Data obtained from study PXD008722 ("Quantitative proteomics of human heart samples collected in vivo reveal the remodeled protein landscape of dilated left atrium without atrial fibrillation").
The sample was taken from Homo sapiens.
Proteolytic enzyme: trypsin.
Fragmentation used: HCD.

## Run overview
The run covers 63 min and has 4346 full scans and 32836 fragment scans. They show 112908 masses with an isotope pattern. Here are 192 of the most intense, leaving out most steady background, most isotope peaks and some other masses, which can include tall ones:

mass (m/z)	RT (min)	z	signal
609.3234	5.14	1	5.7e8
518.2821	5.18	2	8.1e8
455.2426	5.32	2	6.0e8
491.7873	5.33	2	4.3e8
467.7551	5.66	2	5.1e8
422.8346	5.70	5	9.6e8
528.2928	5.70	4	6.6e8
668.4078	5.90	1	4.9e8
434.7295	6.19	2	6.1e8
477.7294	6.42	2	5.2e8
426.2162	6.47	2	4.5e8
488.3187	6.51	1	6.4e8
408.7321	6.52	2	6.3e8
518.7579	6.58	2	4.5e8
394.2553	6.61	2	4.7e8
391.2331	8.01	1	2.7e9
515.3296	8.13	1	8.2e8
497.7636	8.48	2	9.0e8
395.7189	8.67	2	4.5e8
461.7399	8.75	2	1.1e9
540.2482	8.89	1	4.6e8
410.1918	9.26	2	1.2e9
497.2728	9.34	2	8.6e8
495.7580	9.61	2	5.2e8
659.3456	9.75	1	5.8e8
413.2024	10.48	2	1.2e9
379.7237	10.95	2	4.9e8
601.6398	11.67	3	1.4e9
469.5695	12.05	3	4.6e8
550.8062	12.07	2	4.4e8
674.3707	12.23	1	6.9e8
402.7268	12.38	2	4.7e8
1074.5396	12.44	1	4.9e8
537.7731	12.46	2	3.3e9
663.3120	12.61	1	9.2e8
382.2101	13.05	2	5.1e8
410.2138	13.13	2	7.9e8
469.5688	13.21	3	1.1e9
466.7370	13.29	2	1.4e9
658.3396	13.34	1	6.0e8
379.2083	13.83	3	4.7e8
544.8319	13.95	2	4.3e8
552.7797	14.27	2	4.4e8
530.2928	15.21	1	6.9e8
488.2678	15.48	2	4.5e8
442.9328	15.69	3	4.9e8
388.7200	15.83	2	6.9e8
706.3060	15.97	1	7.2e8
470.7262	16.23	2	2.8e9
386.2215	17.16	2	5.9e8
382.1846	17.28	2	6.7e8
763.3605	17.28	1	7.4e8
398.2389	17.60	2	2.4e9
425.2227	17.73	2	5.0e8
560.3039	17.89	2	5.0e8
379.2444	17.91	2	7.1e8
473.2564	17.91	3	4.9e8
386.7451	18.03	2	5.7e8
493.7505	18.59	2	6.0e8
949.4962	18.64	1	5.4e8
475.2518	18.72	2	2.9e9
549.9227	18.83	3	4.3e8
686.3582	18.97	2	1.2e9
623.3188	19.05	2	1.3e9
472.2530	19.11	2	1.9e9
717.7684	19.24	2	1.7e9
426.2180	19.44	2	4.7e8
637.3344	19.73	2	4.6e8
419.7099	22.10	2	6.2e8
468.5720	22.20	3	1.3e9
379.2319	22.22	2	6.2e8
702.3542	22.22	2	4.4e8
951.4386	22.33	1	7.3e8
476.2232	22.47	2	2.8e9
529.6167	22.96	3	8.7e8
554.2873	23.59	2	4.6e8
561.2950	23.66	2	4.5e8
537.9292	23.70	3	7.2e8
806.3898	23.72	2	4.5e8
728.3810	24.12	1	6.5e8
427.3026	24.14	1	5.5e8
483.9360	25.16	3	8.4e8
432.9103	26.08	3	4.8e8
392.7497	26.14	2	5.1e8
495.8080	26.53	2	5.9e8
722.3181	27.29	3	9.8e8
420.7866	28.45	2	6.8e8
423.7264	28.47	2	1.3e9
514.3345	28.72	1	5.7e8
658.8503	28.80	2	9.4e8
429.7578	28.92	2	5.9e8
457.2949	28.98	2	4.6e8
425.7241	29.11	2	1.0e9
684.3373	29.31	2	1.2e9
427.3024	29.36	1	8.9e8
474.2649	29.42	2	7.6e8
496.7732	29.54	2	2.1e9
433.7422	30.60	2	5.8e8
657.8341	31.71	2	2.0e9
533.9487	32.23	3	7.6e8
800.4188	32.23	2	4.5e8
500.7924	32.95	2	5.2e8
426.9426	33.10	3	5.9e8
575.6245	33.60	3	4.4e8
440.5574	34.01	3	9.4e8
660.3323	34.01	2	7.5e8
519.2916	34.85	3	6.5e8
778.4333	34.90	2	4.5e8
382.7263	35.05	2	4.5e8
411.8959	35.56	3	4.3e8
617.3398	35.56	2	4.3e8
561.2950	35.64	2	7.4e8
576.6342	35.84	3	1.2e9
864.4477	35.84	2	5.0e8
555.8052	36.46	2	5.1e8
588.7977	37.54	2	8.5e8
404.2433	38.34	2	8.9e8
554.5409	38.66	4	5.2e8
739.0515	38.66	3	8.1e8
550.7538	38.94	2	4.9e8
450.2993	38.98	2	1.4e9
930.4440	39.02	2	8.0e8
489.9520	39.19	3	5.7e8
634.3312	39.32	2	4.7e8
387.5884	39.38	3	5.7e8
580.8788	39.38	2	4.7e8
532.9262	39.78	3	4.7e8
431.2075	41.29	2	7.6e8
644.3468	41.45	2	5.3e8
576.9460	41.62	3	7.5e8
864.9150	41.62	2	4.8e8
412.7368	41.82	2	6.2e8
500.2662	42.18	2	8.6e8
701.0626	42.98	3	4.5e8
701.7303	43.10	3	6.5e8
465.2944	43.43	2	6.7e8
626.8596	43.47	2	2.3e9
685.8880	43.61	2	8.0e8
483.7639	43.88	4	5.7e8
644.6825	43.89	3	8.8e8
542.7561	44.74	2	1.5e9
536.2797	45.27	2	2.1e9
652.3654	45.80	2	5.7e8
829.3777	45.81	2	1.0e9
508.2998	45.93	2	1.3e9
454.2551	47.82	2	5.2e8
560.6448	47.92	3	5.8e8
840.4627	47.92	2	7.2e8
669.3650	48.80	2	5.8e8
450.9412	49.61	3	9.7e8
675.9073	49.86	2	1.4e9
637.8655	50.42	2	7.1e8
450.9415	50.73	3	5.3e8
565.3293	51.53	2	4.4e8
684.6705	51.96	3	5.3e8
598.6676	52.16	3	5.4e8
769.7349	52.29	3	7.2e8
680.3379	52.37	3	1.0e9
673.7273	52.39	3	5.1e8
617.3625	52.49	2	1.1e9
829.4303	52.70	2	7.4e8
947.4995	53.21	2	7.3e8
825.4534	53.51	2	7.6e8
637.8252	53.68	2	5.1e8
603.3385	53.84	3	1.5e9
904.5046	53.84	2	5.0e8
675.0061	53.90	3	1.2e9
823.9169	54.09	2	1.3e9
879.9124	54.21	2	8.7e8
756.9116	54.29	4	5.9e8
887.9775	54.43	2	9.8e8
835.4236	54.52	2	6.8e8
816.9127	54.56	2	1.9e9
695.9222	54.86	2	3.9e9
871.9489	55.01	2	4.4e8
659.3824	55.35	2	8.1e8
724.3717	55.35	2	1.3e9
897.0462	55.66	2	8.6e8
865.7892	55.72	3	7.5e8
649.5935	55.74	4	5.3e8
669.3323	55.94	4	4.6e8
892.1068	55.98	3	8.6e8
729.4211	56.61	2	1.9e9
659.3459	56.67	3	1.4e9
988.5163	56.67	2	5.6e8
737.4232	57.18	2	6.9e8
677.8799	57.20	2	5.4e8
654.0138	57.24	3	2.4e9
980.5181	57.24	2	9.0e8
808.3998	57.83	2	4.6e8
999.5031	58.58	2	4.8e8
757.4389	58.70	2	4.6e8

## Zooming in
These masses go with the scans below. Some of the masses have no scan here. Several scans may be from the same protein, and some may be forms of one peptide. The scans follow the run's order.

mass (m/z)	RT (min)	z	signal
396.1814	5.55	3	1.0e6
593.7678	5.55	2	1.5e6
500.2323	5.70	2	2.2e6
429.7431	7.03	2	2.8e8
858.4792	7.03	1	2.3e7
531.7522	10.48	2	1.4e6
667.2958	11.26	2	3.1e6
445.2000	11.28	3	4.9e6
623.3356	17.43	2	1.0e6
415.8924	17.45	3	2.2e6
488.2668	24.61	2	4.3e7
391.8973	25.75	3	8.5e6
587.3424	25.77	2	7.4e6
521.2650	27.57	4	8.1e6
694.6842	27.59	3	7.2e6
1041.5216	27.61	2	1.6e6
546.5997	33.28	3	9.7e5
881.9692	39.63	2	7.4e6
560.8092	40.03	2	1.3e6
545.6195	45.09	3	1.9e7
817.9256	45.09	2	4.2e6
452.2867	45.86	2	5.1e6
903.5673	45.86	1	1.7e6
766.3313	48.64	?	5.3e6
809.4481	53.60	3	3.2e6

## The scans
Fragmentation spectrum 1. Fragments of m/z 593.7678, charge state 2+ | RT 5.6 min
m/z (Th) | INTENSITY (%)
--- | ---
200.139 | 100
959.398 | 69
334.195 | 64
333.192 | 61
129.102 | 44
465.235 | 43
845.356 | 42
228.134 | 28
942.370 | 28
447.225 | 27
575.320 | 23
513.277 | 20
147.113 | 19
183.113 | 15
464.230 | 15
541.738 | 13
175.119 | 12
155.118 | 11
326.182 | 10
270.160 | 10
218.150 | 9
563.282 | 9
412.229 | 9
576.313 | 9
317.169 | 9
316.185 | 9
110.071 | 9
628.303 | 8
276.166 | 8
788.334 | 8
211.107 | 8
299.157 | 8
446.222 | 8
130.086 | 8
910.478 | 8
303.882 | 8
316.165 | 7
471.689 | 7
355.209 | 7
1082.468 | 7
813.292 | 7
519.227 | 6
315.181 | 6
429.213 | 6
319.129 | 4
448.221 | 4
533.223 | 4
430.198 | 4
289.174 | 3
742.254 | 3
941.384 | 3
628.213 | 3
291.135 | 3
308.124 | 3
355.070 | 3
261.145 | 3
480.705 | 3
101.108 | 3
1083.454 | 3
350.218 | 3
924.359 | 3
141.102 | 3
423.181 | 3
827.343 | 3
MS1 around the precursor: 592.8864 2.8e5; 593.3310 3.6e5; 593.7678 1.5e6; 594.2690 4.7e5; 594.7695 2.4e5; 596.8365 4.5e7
Peak labels: 147.11 y1, 218.15 y2, 355.21 y3, 412.23 y4, 513.28 y5, 628.30 y6, 788.33 y7, 845.36 y8, 423.18 y8++, 959.40 y9, 228.13 b2, 129.10 y1-H2O, 130.09 y1-NH3, 827.34 y8-H2O, 941.38 y9-H2O, 942.37 y9-NH3, 471.69 y9-NH3++, 211.11 b2-NH3, 200.14 a2, 101.11 Imm-K, 110.07 Imm-H
Candidate: NLNGC(cam)DTGHAK
Chance of being right: 0.99

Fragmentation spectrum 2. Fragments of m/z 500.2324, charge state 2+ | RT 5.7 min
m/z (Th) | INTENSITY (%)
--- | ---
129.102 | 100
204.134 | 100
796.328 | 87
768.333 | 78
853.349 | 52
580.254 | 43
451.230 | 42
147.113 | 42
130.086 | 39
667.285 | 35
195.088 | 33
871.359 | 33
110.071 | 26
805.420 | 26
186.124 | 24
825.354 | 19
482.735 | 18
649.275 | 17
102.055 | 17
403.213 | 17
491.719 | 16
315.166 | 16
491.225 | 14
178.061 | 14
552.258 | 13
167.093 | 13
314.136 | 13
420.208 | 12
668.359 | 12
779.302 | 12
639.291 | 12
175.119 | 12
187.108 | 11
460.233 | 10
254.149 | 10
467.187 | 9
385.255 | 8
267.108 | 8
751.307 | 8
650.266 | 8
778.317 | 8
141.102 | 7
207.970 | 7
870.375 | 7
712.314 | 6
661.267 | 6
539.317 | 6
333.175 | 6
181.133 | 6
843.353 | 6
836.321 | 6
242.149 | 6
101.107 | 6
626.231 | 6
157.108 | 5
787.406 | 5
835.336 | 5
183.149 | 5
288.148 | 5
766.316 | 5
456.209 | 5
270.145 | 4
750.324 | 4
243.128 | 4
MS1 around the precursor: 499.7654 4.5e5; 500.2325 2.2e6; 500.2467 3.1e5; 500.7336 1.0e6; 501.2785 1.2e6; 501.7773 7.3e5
Peak labels: 147.11 y1, 204.13 y2, 333.18 y3, 420.21 y4, 712.31 y6, 843.35 y7, 288.15 b2, 580.25 b4, 667.29 b5, 796.33 b6, 853.35 b7, 129.10 y1-H2O, 130.09 y1-NH3, 186.12 y2-H2O, 187.11 y2-NH3, 315.17 y3-H2O, 649.28 b5-H2O, 778.32 b6-H2O, 779.30 b6-NH3, 835.34 b7-H2O, 836.32 b7-NH3, 552.26 a4, 639.29 a5, 768.33 a6, 825.35 a7, 491.23 precursor-H2O++, 491.72 precursor-NH3++, 101.11 Imm-K, 102.06 Imm-E
Candidate: RMYESEGK
Chance of being right: 0.99

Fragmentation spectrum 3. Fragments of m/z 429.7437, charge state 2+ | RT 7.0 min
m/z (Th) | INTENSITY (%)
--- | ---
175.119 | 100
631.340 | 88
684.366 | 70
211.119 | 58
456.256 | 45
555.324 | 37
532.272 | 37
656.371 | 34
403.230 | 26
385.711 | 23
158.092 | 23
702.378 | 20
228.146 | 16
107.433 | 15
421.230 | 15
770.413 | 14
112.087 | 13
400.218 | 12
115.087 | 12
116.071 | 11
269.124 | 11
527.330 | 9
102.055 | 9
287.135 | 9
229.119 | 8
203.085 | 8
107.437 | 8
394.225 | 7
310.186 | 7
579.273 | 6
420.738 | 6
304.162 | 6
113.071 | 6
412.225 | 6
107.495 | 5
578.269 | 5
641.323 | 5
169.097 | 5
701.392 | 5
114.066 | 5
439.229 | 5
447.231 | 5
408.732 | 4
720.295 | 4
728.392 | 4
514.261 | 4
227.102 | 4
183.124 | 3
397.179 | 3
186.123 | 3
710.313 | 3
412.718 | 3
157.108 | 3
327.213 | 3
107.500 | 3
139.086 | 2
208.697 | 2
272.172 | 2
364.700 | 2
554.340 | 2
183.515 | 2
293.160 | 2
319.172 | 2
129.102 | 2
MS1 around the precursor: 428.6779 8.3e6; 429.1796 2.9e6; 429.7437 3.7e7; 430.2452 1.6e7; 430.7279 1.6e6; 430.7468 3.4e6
Peak labels: 175.12 y1, 304.16 y2, 403.23 y3, 532.27 y4, 631.34 y5, 394.23 y6++, 228.15 b2, 327.21 b3, 456.26 b4, 555.32 b5, 684.37 b6, 157.11 y1-H2O, 158.09 y1-NH3, 287.14 y2-NH3, 514.26 y4-H2O, 770.41 y6-NH3, 385.71 y6-NH3++, 211.12 b2-NH3, 310.19 b3-NH3, 439.23 b4-NH3, 527.33 a5, 656.37 a6, 420.74 precursor-H2O++, 421.23 precursor-NH3++, 229.12 VE internal, 102.06 Imm-E, 112.09 Imm-R-NH3
Candidate: ARVEVER
Chance of being right: 0.95

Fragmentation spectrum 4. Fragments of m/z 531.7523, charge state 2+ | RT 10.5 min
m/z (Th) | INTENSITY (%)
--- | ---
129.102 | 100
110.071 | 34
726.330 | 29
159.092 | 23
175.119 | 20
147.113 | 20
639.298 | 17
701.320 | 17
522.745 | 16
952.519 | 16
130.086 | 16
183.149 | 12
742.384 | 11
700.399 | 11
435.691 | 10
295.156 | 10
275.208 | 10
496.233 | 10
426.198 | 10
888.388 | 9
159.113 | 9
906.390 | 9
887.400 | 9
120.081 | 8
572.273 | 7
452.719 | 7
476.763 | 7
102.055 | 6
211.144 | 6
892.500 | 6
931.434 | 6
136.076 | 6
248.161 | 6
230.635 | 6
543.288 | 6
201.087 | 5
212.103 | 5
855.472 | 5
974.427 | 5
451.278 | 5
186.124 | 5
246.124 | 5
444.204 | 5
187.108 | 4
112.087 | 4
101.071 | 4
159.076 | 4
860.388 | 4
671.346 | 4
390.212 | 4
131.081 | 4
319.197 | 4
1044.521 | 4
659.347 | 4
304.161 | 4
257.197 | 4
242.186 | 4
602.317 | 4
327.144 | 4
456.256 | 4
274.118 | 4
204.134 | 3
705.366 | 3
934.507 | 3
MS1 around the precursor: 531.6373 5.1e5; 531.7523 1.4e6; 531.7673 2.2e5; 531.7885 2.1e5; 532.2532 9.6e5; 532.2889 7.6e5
Peak labels: 175.12 y1, 304.16 y2, 295.16 y4++, 452.72 y6++, 496.23 y7++, 159.08 b2, 888.39 b7, 572.27 y4-NH3, 701.32 y5-NH3, 887.40 y6-NH3, 444.20 y6-NH3++, 974.43 y7-NH3, 327.14 b3-H2O, 435.69 b7-H2O++, 131.08 a2, 860.39 a7, 522.75 precursor-H2O++, 102.06 Imm-E, 112.09 Imm-R-NH3, 159.09 Imm-W
Candidate: ASWEERER
Chance of being right: 0.98

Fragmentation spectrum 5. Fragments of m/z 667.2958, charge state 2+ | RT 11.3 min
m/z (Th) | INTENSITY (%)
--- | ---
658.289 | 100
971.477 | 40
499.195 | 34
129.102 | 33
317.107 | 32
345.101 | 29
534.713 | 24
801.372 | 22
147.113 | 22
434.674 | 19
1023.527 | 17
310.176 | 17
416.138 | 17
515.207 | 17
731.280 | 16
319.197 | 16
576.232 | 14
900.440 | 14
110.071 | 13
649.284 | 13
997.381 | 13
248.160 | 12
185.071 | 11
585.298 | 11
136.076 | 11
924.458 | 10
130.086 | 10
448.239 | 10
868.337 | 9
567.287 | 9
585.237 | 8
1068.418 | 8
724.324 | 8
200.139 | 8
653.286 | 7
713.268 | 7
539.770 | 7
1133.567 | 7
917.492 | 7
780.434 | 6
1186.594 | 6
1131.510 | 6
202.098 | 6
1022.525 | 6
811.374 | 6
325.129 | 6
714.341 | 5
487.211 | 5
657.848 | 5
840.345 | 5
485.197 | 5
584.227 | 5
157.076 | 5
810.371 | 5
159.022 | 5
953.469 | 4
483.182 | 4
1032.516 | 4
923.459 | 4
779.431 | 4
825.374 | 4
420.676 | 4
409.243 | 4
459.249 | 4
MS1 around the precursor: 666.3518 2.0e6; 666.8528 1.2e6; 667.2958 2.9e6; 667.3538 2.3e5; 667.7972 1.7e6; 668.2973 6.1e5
Peak labels: 147.11 y1, 248.16 y2, 319.20 y3, 448.24 y4, 585.30 y5, 714.34 y6, 801.37 y7, 900.44 y8, 971.48 y9, 1131.51 y10, 129.10 y1-H2O, 130.09 y1-NH3, 567.29 y5-H2O, 953.47 y9-H2O, 345.10 b2-H2O, 416.14 b3-H2O, 515.21 b4-H2O, 731.28 b6-H2O, 868.34 b7-H2O, 434.67 b7-H2O++, 997.38 b8-H2O, 499.20 b8-H2O++, 1068.42 b9-H2O, 534.71 b9-H2O++, 585.24 b10-H2O++, 658.29 precursor-H2O++, 483.18 SEHE internal, 110.07 Imm-H
Candidate: W(ox)C(cam)AVSEHEATK
Chance of being right: 0.90

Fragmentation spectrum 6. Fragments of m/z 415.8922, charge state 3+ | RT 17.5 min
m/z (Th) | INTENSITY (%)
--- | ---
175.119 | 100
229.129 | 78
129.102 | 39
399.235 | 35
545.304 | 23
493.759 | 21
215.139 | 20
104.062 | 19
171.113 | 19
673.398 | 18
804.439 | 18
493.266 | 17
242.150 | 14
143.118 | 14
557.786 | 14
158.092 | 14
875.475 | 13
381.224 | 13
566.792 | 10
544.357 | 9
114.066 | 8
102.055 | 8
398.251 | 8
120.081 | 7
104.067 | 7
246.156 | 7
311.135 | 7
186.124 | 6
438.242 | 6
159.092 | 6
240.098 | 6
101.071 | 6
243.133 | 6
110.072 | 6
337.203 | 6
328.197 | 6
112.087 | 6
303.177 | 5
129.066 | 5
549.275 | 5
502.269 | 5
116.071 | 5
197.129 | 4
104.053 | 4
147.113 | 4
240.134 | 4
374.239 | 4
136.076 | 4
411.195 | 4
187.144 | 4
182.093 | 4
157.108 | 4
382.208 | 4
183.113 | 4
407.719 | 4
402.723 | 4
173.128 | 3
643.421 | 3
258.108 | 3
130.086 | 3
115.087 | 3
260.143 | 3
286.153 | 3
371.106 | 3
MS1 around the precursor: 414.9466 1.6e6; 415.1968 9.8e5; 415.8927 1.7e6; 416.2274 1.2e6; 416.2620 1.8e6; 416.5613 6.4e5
Peak labels: 175.12 y1, 303.18 y2, 545.30 y4, 673.40 y5, 337.20 y5++, 804.44 y6, 402.72 y6++, 875.48 y7, 438.24 y7++, 502.27 y8++, 566.79 y9++, 243.13 b2, 157.11 y1-H2O, 158.09 y1-NH3, 286.15 y2-NH3, 398.25 y3-H2O, 399.24 y3-NH3, 328.20 y5-H2O++, 493.27 y8-H2O++, 493.76 y8-NH3++, 557.79 y9-H2O++, 215.14 a2, 240.10 EQ-H2O internal, 242.15 IQ internal, 258.11 EQ internal, 260.14 MK internal, 101.07 Imm-Q, 102.06 Imm-E, 104.05 Imm-M, 112.09 Imm-R-NH3
Candidate: LEQAMKEIQR
Chance of being right: 0.99

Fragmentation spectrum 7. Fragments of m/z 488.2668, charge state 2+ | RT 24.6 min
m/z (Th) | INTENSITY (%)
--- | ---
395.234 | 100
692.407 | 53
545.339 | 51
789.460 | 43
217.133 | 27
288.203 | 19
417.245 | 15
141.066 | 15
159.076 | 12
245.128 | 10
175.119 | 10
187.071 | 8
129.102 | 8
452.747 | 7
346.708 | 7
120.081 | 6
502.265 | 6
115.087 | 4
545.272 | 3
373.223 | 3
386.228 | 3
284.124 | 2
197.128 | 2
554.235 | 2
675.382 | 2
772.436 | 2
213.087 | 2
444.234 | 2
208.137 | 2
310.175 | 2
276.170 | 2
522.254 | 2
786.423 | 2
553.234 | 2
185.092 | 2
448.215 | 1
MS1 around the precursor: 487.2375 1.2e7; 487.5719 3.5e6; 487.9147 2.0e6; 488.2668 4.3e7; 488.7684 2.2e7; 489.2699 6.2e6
Peak labels: 175.12 y1, 288.20 y2, 417.25 y3, 545.34 y4, 692.41 y5, 346.71 y5++, 789.46 y6, 395.23 y6++, 452.75 y7++, 187.07 b2, 284.12 b3, 675.38 y5-NH3, 772.44 y6-NH3, 386.23 y6-H2O++, 444.23 y7-NH3++, 159.08 a2, 185.09 DP-CO internal, 213.09 DP internal, 217.13 PF-CO internal, 245.13 PF internal, 276.17 FK internal, 373.22 PFK internal, 502.27 PFKE internal, 120.08 Imm-F
Candidate: ADPFKELR
Chance of being right: 0.99

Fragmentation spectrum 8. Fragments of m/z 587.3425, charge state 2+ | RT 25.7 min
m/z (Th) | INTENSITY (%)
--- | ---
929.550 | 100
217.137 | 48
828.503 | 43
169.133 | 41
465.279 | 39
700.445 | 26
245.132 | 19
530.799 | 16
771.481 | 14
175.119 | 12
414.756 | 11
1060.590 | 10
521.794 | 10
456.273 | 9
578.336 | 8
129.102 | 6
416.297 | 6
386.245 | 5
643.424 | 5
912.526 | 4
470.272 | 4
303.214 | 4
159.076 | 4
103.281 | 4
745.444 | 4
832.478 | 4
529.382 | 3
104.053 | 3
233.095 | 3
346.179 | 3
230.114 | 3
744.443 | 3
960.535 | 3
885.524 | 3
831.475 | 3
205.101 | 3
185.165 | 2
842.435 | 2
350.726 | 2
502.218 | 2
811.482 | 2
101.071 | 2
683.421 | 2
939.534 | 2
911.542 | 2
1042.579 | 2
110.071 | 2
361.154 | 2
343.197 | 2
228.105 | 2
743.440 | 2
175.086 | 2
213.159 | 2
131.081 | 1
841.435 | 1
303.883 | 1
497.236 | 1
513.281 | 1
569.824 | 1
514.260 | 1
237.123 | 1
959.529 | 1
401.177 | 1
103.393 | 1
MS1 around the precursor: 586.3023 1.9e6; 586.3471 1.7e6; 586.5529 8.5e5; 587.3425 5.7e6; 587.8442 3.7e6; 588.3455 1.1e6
Peak labels: 175.12 y1, 303.21 y2, 416.30 y3, 529.38 y4, 643.42 y5, 700.45 y6, 350.73 y6++, 771.48 y7, 386.25 y7++, 828.50 y8, 414.76 y8++, 929.55 y9, 465.28 y9++, 1060.59 y10, 530.80 y10++, 245.13 b2, 346.18 b3, 683.42 y6-NH3, 811.48 y8-NH3, 911.54 y9-H2O, 912.53 y9-NH3, 456.27 y9-H2O++, 1042.58 y10-H2O, 521.79 y10-H2O++, 217.14 a2, 578.34 precursor-H2O++, 131.08 TG-CO internal, 159.08 TG internal, 205.10 MT-CO internal, 230.11 TGA internal, 233.10 MT internal, 361.15 MTGA internal, 104.05 Imm-M
Candidate: LMTGAGNILKR
Chance of being right: 0.99

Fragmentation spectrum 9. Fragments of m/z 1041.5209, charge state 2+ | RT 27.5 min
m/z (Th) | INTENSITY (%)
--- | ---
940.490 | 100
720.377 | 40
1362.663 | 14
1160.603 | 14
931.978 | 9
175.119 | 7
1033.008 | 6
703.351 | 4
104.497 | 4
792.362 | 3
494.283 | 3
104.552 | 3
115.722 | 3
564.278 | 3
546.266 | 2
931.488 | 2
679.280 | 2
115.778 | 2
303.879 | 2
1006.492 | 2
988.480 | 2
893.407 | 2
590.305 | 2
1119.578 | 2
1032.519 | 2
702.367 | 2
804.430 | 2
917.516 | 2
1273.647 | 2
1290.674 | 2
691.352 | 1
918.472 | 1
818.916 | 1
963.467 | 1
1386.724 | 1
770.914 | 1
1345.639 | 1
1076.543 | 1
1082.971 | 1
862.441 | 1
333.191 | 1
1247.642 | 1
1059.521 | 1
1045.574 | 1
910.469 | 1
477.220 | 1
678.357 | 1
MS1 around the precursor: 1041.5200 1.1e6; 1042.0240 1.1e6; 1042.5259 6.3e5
Peak labels: 175.12 y1, 494.28 y3, 720.38 y5, 963.47 y7, 1076.54 y8, 1290.67 y10, 770.91 y12++, 940.49 y15++, 679.28 b6, 792.36 b7, 893.41 b8, 1006.49 b9, 1119.58 b10, 1247.64 b11, 1362.66 b12, 702.37 y5-H2O, 703.35 y5-NH3, 1059.52 y8-NH3, 1273.65 y10-NH3, 1386.72 y11-NH3, 931.49 y15-H2O++, 931.98 y15-NH3++, 988.48 b9-H2O, 1345.64 b12-NH3, 1032.52 precursor-H2O++, 1033.01 precursor-NH3++, 477.22 PNQH internal, 546.27 PEYR internal, 590.31 PNQHL internal, 691.35 PNQHLT internal
Candidate: SDPNQHLTIIQDPEYRR
Chance of being right: 0.99

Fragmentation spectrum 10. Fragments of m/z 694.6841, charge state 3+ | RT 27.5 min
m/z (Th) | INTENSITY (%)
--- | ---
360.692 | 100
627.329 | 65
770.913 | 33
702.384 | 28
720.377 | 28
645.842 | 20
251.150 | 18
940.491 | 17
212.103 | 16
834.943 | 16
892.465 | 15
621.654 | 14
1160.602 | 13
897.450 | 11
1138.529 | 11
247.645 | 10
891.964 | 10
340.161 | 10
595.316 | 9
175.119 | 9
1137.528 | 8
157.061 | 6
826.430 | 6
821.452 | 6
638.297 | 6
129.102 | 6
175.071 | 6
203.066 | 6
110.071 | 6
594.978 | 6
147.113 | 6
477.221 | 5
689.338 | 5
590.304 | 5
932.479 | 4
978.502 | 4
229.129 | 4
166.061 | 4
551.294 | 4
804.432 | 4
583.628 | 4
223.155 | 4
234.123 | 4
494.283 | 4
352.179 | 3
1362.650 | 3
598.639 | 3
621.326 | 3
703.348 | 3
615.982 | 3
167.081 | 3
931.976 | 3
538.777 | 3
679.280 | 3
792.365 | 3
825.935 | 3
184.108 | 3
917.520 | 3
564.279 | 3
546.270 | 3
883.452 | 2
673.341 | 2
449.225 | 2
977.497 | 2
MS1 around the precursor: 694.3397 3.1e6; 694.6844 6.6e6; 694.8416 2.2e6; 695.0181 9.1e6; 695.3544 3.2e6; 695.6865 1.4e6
The same neutral mass as scan 9, in a different charge state and at about the same time. The peaks in common include that scan's b6, b7, b12, y1, y3, y5, y12++ and y15++.
Peak labels: 175.12 y1, 494.28 y3, 247.65 y3++, 720.38 y5, 360.69 y5++, 538.78 y8++, 595.32 y9++, 645.84 y10++, 702.38 y11++, 770.91 y12++, 834.94 y13++, 891.96 y14++, 594.98 y14+++, 940.49 y15++, 627.33 y15+++, 203.07 b2, 679.28 b6, 792.37 b7, 1362.65 b12, 703.35 y5-NH3, 352.18 y5-NH3++, 825.94 y13-H2O++, 826.43 y13-NH3++, 883.45 y14-NH3++, 931.98 y15-NH3++, 175.07 a2, 184.11 PN-CO internal, 212.10 PN internal, 223.16 HL-CO internal, 251.15 HL internal, 340.16 PNQ internal, 477.22 PNQH internal, 546.27 PEYR internal, 590.30 PNQHL internal, 110.07 Imm-H, 892.47 y14++ isotope, 932.48 y15-NH3++ isotope
Candidate: SDPNQHLTIIQDPEYRR
Chance of being right: 0.99

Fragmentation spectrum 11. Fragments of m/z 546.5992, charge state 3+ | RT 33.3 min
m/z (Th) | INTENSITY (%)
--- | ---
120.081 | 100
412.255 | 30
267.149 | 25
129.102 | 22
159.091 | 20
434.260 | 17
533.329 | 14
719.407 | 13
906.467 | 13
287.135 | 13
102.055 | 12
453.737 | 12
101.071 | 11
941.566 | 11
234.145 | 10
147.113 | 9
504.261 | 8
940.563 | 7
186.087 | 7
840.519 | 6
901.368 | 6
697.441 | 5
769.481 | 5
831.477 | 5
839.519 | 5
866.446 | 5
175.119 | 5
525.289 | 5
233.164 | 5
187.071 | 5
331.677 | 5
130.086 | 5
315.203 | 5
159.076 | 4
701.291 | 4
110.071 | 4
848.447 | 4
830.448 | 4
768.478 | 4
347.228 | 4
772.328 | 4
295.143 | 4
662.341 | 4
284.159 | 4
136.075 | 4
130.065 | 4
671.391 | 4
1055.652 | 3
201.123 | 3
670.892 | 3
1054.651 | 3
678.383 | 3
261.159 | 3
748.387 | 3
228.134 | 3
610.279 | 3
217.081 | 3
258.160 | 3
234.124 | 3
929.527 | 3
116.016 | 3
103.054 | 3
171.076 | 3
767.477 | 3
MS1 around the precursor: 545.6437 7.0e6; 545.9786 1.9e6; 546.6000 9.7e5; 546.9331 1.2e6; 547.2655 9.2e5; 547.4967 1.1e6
Peak labels: 147.11 y1, 234.15 y2, 347.23 y3, 434.26 y4, 533.33 y5, 719.41 y6, 848.45 y7, 129.10 y1-H2O, 130.09 y1-NH3, 258.16 y5-H2O++, 701.29 b6-H2O, 772.33 b7-H2O, 901.37 b8-H2O, 102.06 a1, 217.08 a2, 315.20 VKS internal, 159.09 Imm-W
Candidate: EDVKSC(cam)AEWVSLSK
Chance of being right: 0.99

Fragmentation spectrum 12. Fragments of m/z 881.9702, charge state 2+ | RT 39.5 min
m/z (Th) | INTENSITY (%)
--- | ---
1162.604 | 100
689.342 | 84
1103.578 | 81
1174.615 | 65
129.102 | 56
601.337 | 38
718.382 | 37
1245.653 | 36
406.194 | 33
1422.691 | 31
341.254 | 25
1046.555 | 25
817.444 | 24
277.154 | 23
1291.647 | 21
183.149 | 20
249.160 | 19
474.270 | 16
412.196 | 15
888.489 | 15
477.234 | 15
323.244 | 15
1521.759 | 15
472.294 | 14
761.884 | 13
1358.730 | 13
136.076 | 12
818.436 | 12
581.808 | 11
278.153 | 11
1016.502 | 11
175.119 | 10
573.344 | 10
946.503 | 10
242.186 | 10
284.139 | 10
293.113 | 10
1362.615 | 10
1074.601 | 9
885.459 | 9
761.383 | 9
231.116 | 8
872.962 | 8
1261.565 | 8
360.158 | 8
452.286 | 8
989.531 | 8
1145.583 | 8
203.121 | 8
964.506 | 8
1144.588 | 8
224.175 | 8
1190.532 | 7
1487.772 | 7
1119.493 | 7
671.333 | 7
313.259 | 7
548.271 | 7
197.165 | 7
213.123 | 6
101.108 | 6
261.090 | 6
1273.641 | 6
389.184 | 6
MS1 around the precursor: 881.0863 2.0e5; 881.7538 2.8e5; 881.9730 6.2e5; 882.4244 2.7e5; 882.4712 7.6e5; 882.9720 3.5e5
Peak labels: 278.15 y2, 689.34 y5, 817.44 y6, 964.51 y7, 1162.60 y9, 581.81 y9++, 1291.65 y10, 1422.69 y11, 1521.76 y12, 761.38 y12++, 242.19 b2, 341.25 b3, 472.29 b4, 601.34 b5, 946.50 b8, 1074.60 b9, 129.10 y1-H2O, 389.18 y3-NH3, 1144.59 y9-H2O, 1145.58 y9-NH3, 1273.64 y10-H2O, 224.18 b2-H2O, 323.24 b3-H2O, 101.11 a1, 313.26 a3, 573.34 a5, 872.96 precursor-H2O++, 203.12 VM-CO internal, 231.12 VM internal, 261.09 ME internal, 284.14 PW internal, 360.16 VME internal, 412.20 PWQ internal, 474.27 PTFK internal, 761.88 y12++ isotope
Candidate: KLVMEPTFKPWQMK
Chance of being right: 0.99

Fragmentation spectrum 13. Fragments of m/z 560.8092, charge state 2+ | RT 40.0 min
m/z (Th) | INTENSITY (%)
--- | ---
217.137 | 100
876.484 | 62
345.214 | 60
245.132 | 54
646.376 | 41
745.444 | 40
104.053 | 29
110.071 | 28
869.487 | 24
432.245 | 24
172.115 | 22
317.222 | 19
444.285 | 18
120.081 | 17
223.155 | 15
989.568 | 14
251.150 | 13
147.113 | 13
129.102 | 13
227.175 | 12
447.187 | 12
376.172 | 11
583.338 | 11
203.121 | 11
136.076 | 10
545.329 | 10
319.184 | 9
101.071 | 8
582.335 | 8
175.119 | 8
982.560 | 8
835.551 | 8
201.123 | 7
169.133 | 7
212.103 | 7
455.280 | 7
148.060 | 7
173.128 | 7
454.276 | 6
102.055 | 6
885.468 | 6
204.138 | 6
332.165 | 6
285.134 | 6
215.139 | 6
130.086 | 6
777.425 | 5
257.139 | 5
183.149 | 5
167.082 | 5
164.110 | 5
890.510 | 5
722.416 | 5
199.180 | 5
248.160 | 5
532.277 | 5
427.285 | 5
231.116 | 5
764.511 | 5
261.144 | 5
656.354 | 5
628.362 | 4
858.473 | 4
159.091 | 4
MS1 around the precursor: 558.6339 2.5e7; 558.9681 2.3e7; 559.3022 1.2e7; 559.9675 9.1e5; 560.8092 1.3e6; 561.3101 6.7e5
Peak labels: 147.11 y1, 248.16 y2, 345.21 y3, 432.25 y4, 545.33 y5, 646.38 y6, 745.44 y7, 876.48 y8, 989.57 y9, 245.13 b2, 376.17 b3, 129.10 y1-H2O, 130.09 y1-NH3, 628.36 y6-H2O, 858.47 y8-H2O, 217.14 a2, 173.13 VT-CO internal, 201.12 VT internal, 203.12 MV-CO internal, 215.14 TL internal, 231.12 MV internal, 332.17 MVT internal, 104.05 Imm-M
Candidate: MLMVTLSPTK
Chance of being right: 0.99

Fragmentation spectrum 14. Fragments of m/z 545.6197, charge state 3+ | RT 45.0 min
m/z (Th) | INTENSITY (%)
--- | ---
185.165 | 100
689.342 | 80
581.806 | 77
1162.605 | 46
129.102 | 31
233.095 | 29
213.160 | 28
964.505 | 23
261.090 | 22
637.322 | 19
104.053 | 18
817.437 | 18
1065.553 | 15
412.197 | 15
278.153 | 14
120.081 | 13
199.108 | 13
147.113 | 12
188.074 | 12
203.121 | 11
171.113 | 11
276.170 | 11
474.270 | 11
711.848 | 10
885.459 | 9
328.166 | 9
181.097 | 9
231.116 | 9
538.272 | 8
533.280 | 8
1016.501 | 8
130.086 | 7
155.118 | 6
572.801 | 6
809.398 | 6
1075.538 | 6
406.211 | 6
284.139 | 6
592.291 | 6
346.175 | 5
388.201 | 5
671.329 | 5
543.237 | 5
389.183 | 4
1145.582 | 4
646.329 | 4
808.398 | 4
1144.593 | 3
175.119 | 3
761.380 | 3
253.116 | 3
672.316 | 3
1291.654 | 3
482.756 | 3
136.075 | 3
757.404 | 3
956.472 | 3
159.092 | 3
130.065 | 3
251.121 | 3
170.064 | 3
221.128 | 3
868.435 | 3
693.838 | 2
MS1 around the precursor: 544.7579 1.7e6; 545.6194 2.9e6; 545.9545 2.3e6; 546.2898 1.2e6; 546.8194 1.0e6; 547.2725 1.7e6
Relative to scan 12, the neutral mass is about 128.09 Da lighter. The peaks in common include scan 12's y2, y5, y6, y7, y9, y9++, y10 and y12++. Moved by the same mass: scan 12's b3 to 213.16 (b2 here).
Peak labels: 147.11 y1, 278.15 y2, 406.21 y3, 592.29 y4, 689.34 y5, 817.44 y6, 964.51 y7, 482.76 y7++, 1065.55 y8, 533.28 y8++, 1162.61 y9, 581.81 y9++, 1291.65 y10, 646.33 y10++, 711.85 y11++, 761.38 y12++, 213.16 b2, 129.10 y1-H2O, 130.09 y1-NH3, 388.20 y3-H2O, 389.18 y3-NH3, 672.32 y5-NH3, 1144.59 y9-H2O, 1145.58 y9-NH3, 572.80 y9-H2O++, 637.32 y10-H2O++, 185.17 a2, 171.11 PT-CO internal, 181.10 PT-H2O internal, 199.11 PT internal, 203.12 VM-CO internal, 231.12 VM internal, 233.10 ME-CO internal, 261.09 ME internal, 276.17 FK internal, 284.14 PW internal, 328.17 PTF-H2O internal, 346.18 PTF internal, 412.20 PWQ internal, 474.27 PTFK internal, 543.24 PWQM internal, 757.40 PTFKPW internal, 104.05 Imm-M, 120.08 Imm-F, 159.09 Imm-W
Candidate: LVMEPTFKPWQMK
Chance of being right: 0.99

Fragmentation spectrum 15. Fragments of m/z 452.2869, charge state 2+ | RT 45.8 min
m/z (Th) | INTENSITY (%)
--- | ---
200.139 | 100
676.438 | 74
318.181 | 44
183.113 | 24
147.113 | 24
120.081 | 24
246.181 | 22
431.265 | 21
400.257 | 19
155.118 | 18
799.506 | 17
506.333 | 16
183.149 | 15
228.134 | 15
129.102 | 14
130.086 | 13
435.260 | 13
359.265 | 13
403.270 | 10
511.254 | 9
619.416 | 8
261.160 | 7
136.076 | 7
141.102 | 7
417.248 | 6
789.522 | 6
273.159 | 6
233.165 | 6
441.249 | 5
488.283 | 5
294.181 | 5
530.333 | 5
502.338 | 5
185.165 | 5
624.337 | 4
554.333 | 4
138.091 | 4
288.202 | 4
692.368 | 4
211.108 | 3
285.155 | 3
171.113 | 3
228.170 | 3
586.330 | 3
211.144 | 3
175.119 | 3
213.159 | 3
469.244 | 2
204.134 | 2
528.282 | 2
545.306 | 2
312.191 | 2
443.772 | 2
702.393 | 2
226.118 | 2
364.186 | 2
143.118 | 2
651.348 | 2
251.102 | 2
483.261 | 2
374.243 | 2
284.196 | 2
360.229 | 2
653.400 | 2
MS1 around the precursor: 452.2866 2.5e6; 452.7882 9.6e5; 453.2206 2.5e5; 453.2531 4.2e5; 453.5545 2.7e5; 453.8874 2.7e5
Peak labels: 147.11 y1, 246.18 y2, 359.27 y3, 506.33 y4, 619.42 y5, 676.44 y6, 789.52 y7, 228.13 b2, 285.16 b3, 545.31 b5, 129.10 y1-H2O, 130.09 y1-NH3, 228.17 y2-H2O, 211.11 b2-NH3, 528.28 b5-NH3, 200.14 a2, 443.77 precursor-NH3++, 143.12 LG-CO internal, 171.11 LG internal, 185.17 IV-CO internal, 213.16 IV internal, 233.17 LF-CO internal, 261.16 LF internal, 284.20 LGL internal, 318.18 GLF internal, 360.23 FIV internal, 374.24 LFI internal, 431.27 LGLF internal, 120.08 Imm-F
Candidate: NLGLFIVK
Chance of being right: 0.99

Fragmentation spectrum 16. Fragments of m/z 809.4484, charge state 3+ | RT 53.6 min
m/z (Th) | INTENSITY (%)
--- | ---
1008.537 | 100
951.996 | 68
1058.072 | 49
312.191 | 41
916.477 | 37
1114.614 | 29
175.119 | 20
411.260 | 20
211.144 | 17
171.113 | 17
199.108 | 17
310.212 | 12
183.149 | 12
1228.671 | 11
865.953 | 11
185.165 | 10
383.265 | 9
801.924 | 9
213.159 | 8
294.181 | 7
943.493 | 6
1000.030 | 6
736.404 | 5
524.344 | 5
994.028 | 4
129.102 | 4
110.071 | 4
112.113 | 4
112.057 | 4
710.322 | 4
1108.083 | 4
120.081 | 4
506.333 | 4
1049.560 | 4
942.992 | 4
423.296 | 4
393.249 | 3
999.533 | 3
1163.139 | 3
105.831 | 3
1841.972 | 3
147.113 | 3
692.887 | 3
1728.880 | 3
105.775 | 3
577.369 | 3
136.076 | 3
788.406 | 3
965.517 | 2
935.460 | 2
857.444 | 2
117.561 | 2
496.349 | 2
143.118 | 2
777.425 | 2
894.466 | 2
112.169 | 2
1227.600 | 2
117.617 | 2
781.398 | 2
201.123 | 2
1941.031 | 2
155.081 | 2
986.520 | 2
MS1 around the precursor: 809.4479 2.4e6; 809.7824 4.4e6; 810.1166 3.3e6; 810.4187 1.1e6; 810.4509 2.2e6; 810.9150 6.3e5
Peak labels: 175.12 y1, 1228.67 y10, 692.89 y11++, 736.40 y12++, 801.92 y13++, 865.95 y14++, 916.48 y15++, 952.00 y16++, 1008.54 y17++, 1058.07 y18++, 1114.61 y19++, 1163.14 y20++, 199.11 b2, 312.19 b3, 411.26 b4, 524.34 b5, 857.44 y14-NH3++, 942.99 y16-H2O++, 999.53 y17-H2O++, 1000.03 y17-NH3++, 1049.56 y18-NH3++, 294.18 b3-H2O, 393.25 b4-H2O, 506.33 b5-H2O, 577.37 b6-H2O, 171.11 a2, 383.27 a4, 496.35 a5, 183.15 PL-CO internal, 185.17 LV-CO internal, 211.14 PL internal, 213.16 LV internal, 310.21 PLV internal, 423.30 PLVL internal, 943.49 y16-H2O++ isotope
Candidate: TPLVLATQMSRPTIC(cam)QLLIDR
Chance of being right: 0.99

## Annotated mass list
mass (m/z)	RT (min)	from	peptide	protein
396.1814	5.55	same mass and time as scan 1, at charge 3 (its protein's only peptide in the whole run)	NLNGC(cam)DTGHAK	MACROD2 (rests on one peptide)
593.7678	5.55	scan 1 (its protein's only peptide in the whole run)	NLNGC(cam)DTGHAK	MACROD2 (rests on one peptide)
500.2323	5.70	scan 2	RMYESEGK	UACA
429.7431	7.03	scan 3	ARVEVER	VIM
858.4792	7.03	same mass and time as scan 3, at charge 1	ARVEVER	VIM
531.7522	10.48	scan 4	ASWEERER	TPR
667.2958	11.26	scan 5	W(ox)C(cam)AVSEHEATK	TF
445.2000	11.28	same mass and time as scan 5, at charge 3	W(ox)C(cam)AVSEHEATK	TF
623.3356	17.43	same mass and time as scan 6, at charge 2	LEQAMKEIQR	TPR
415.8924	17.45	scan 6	LEQAMKEIQR	TPR
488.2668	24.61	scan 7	ADPFKELR	SGCD
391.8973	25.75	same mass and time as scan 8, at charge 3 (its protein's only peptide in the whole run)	LMTGAGNILKR	SLC8A1 (rests on one peptide)
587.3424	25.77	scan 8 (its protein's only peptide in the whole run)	LMTGAGNILKR	SLC8A1 (rests on one peptide)
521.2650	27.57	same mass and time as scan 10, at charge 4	SDPNQHLTIIQDPEYRR	AGL
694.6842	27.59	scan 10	SDPNQHLTIIQDPEYRR	AGL
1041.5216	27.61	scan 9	SDPNQHLTIIQDPEYRR	AGL
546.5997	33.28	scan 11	EDVKSC(cam)AEWVSLSK	ATP5PD
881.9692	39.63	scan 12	KLVMEPTFKPWQMK	PITRM1
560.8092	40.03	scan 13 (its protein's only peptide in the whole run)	MLMVTLSPTK	IL33 (rests on one peptide)
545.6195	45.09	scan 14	LVMEPTFKPWQMK	PITRM1
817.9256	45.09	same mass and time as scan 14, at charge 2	LVMEPTFKPWQMK	PITRM1
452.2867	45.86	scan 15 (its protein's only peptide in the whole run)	NLGLFIVK	TRNT1 (rests on one peptide)
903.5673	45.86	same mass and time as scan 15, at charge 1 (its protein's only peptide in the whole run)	NLGLFIVK	TRNT1 (rests on one peptide)
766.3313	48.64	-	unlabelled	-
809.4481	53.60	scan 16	TPLVLATQMSRPTIC(cam)QLLIDR	UACA

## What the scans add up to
- Scans 2 and 16: 2 peptides of Uveal autoantigen with coiled-coil domains and ankyrin repeats (UACA, Q9BZF9). These scans cover residues 169-189 and 505-512 of its 1416 residues.
- Scans 4 and 6: 2 peptides of Nucleoprotein TPR (TPR, P12270). These scans cover residues 458-467 and 1129-1136 of its 2363 residues.
- Scans 12 and 14: 2 peptides of Presequence protease, mitochondrial (PITRM1, Q5JRX3). These scans cover residues 841-854 of its 1037 residues.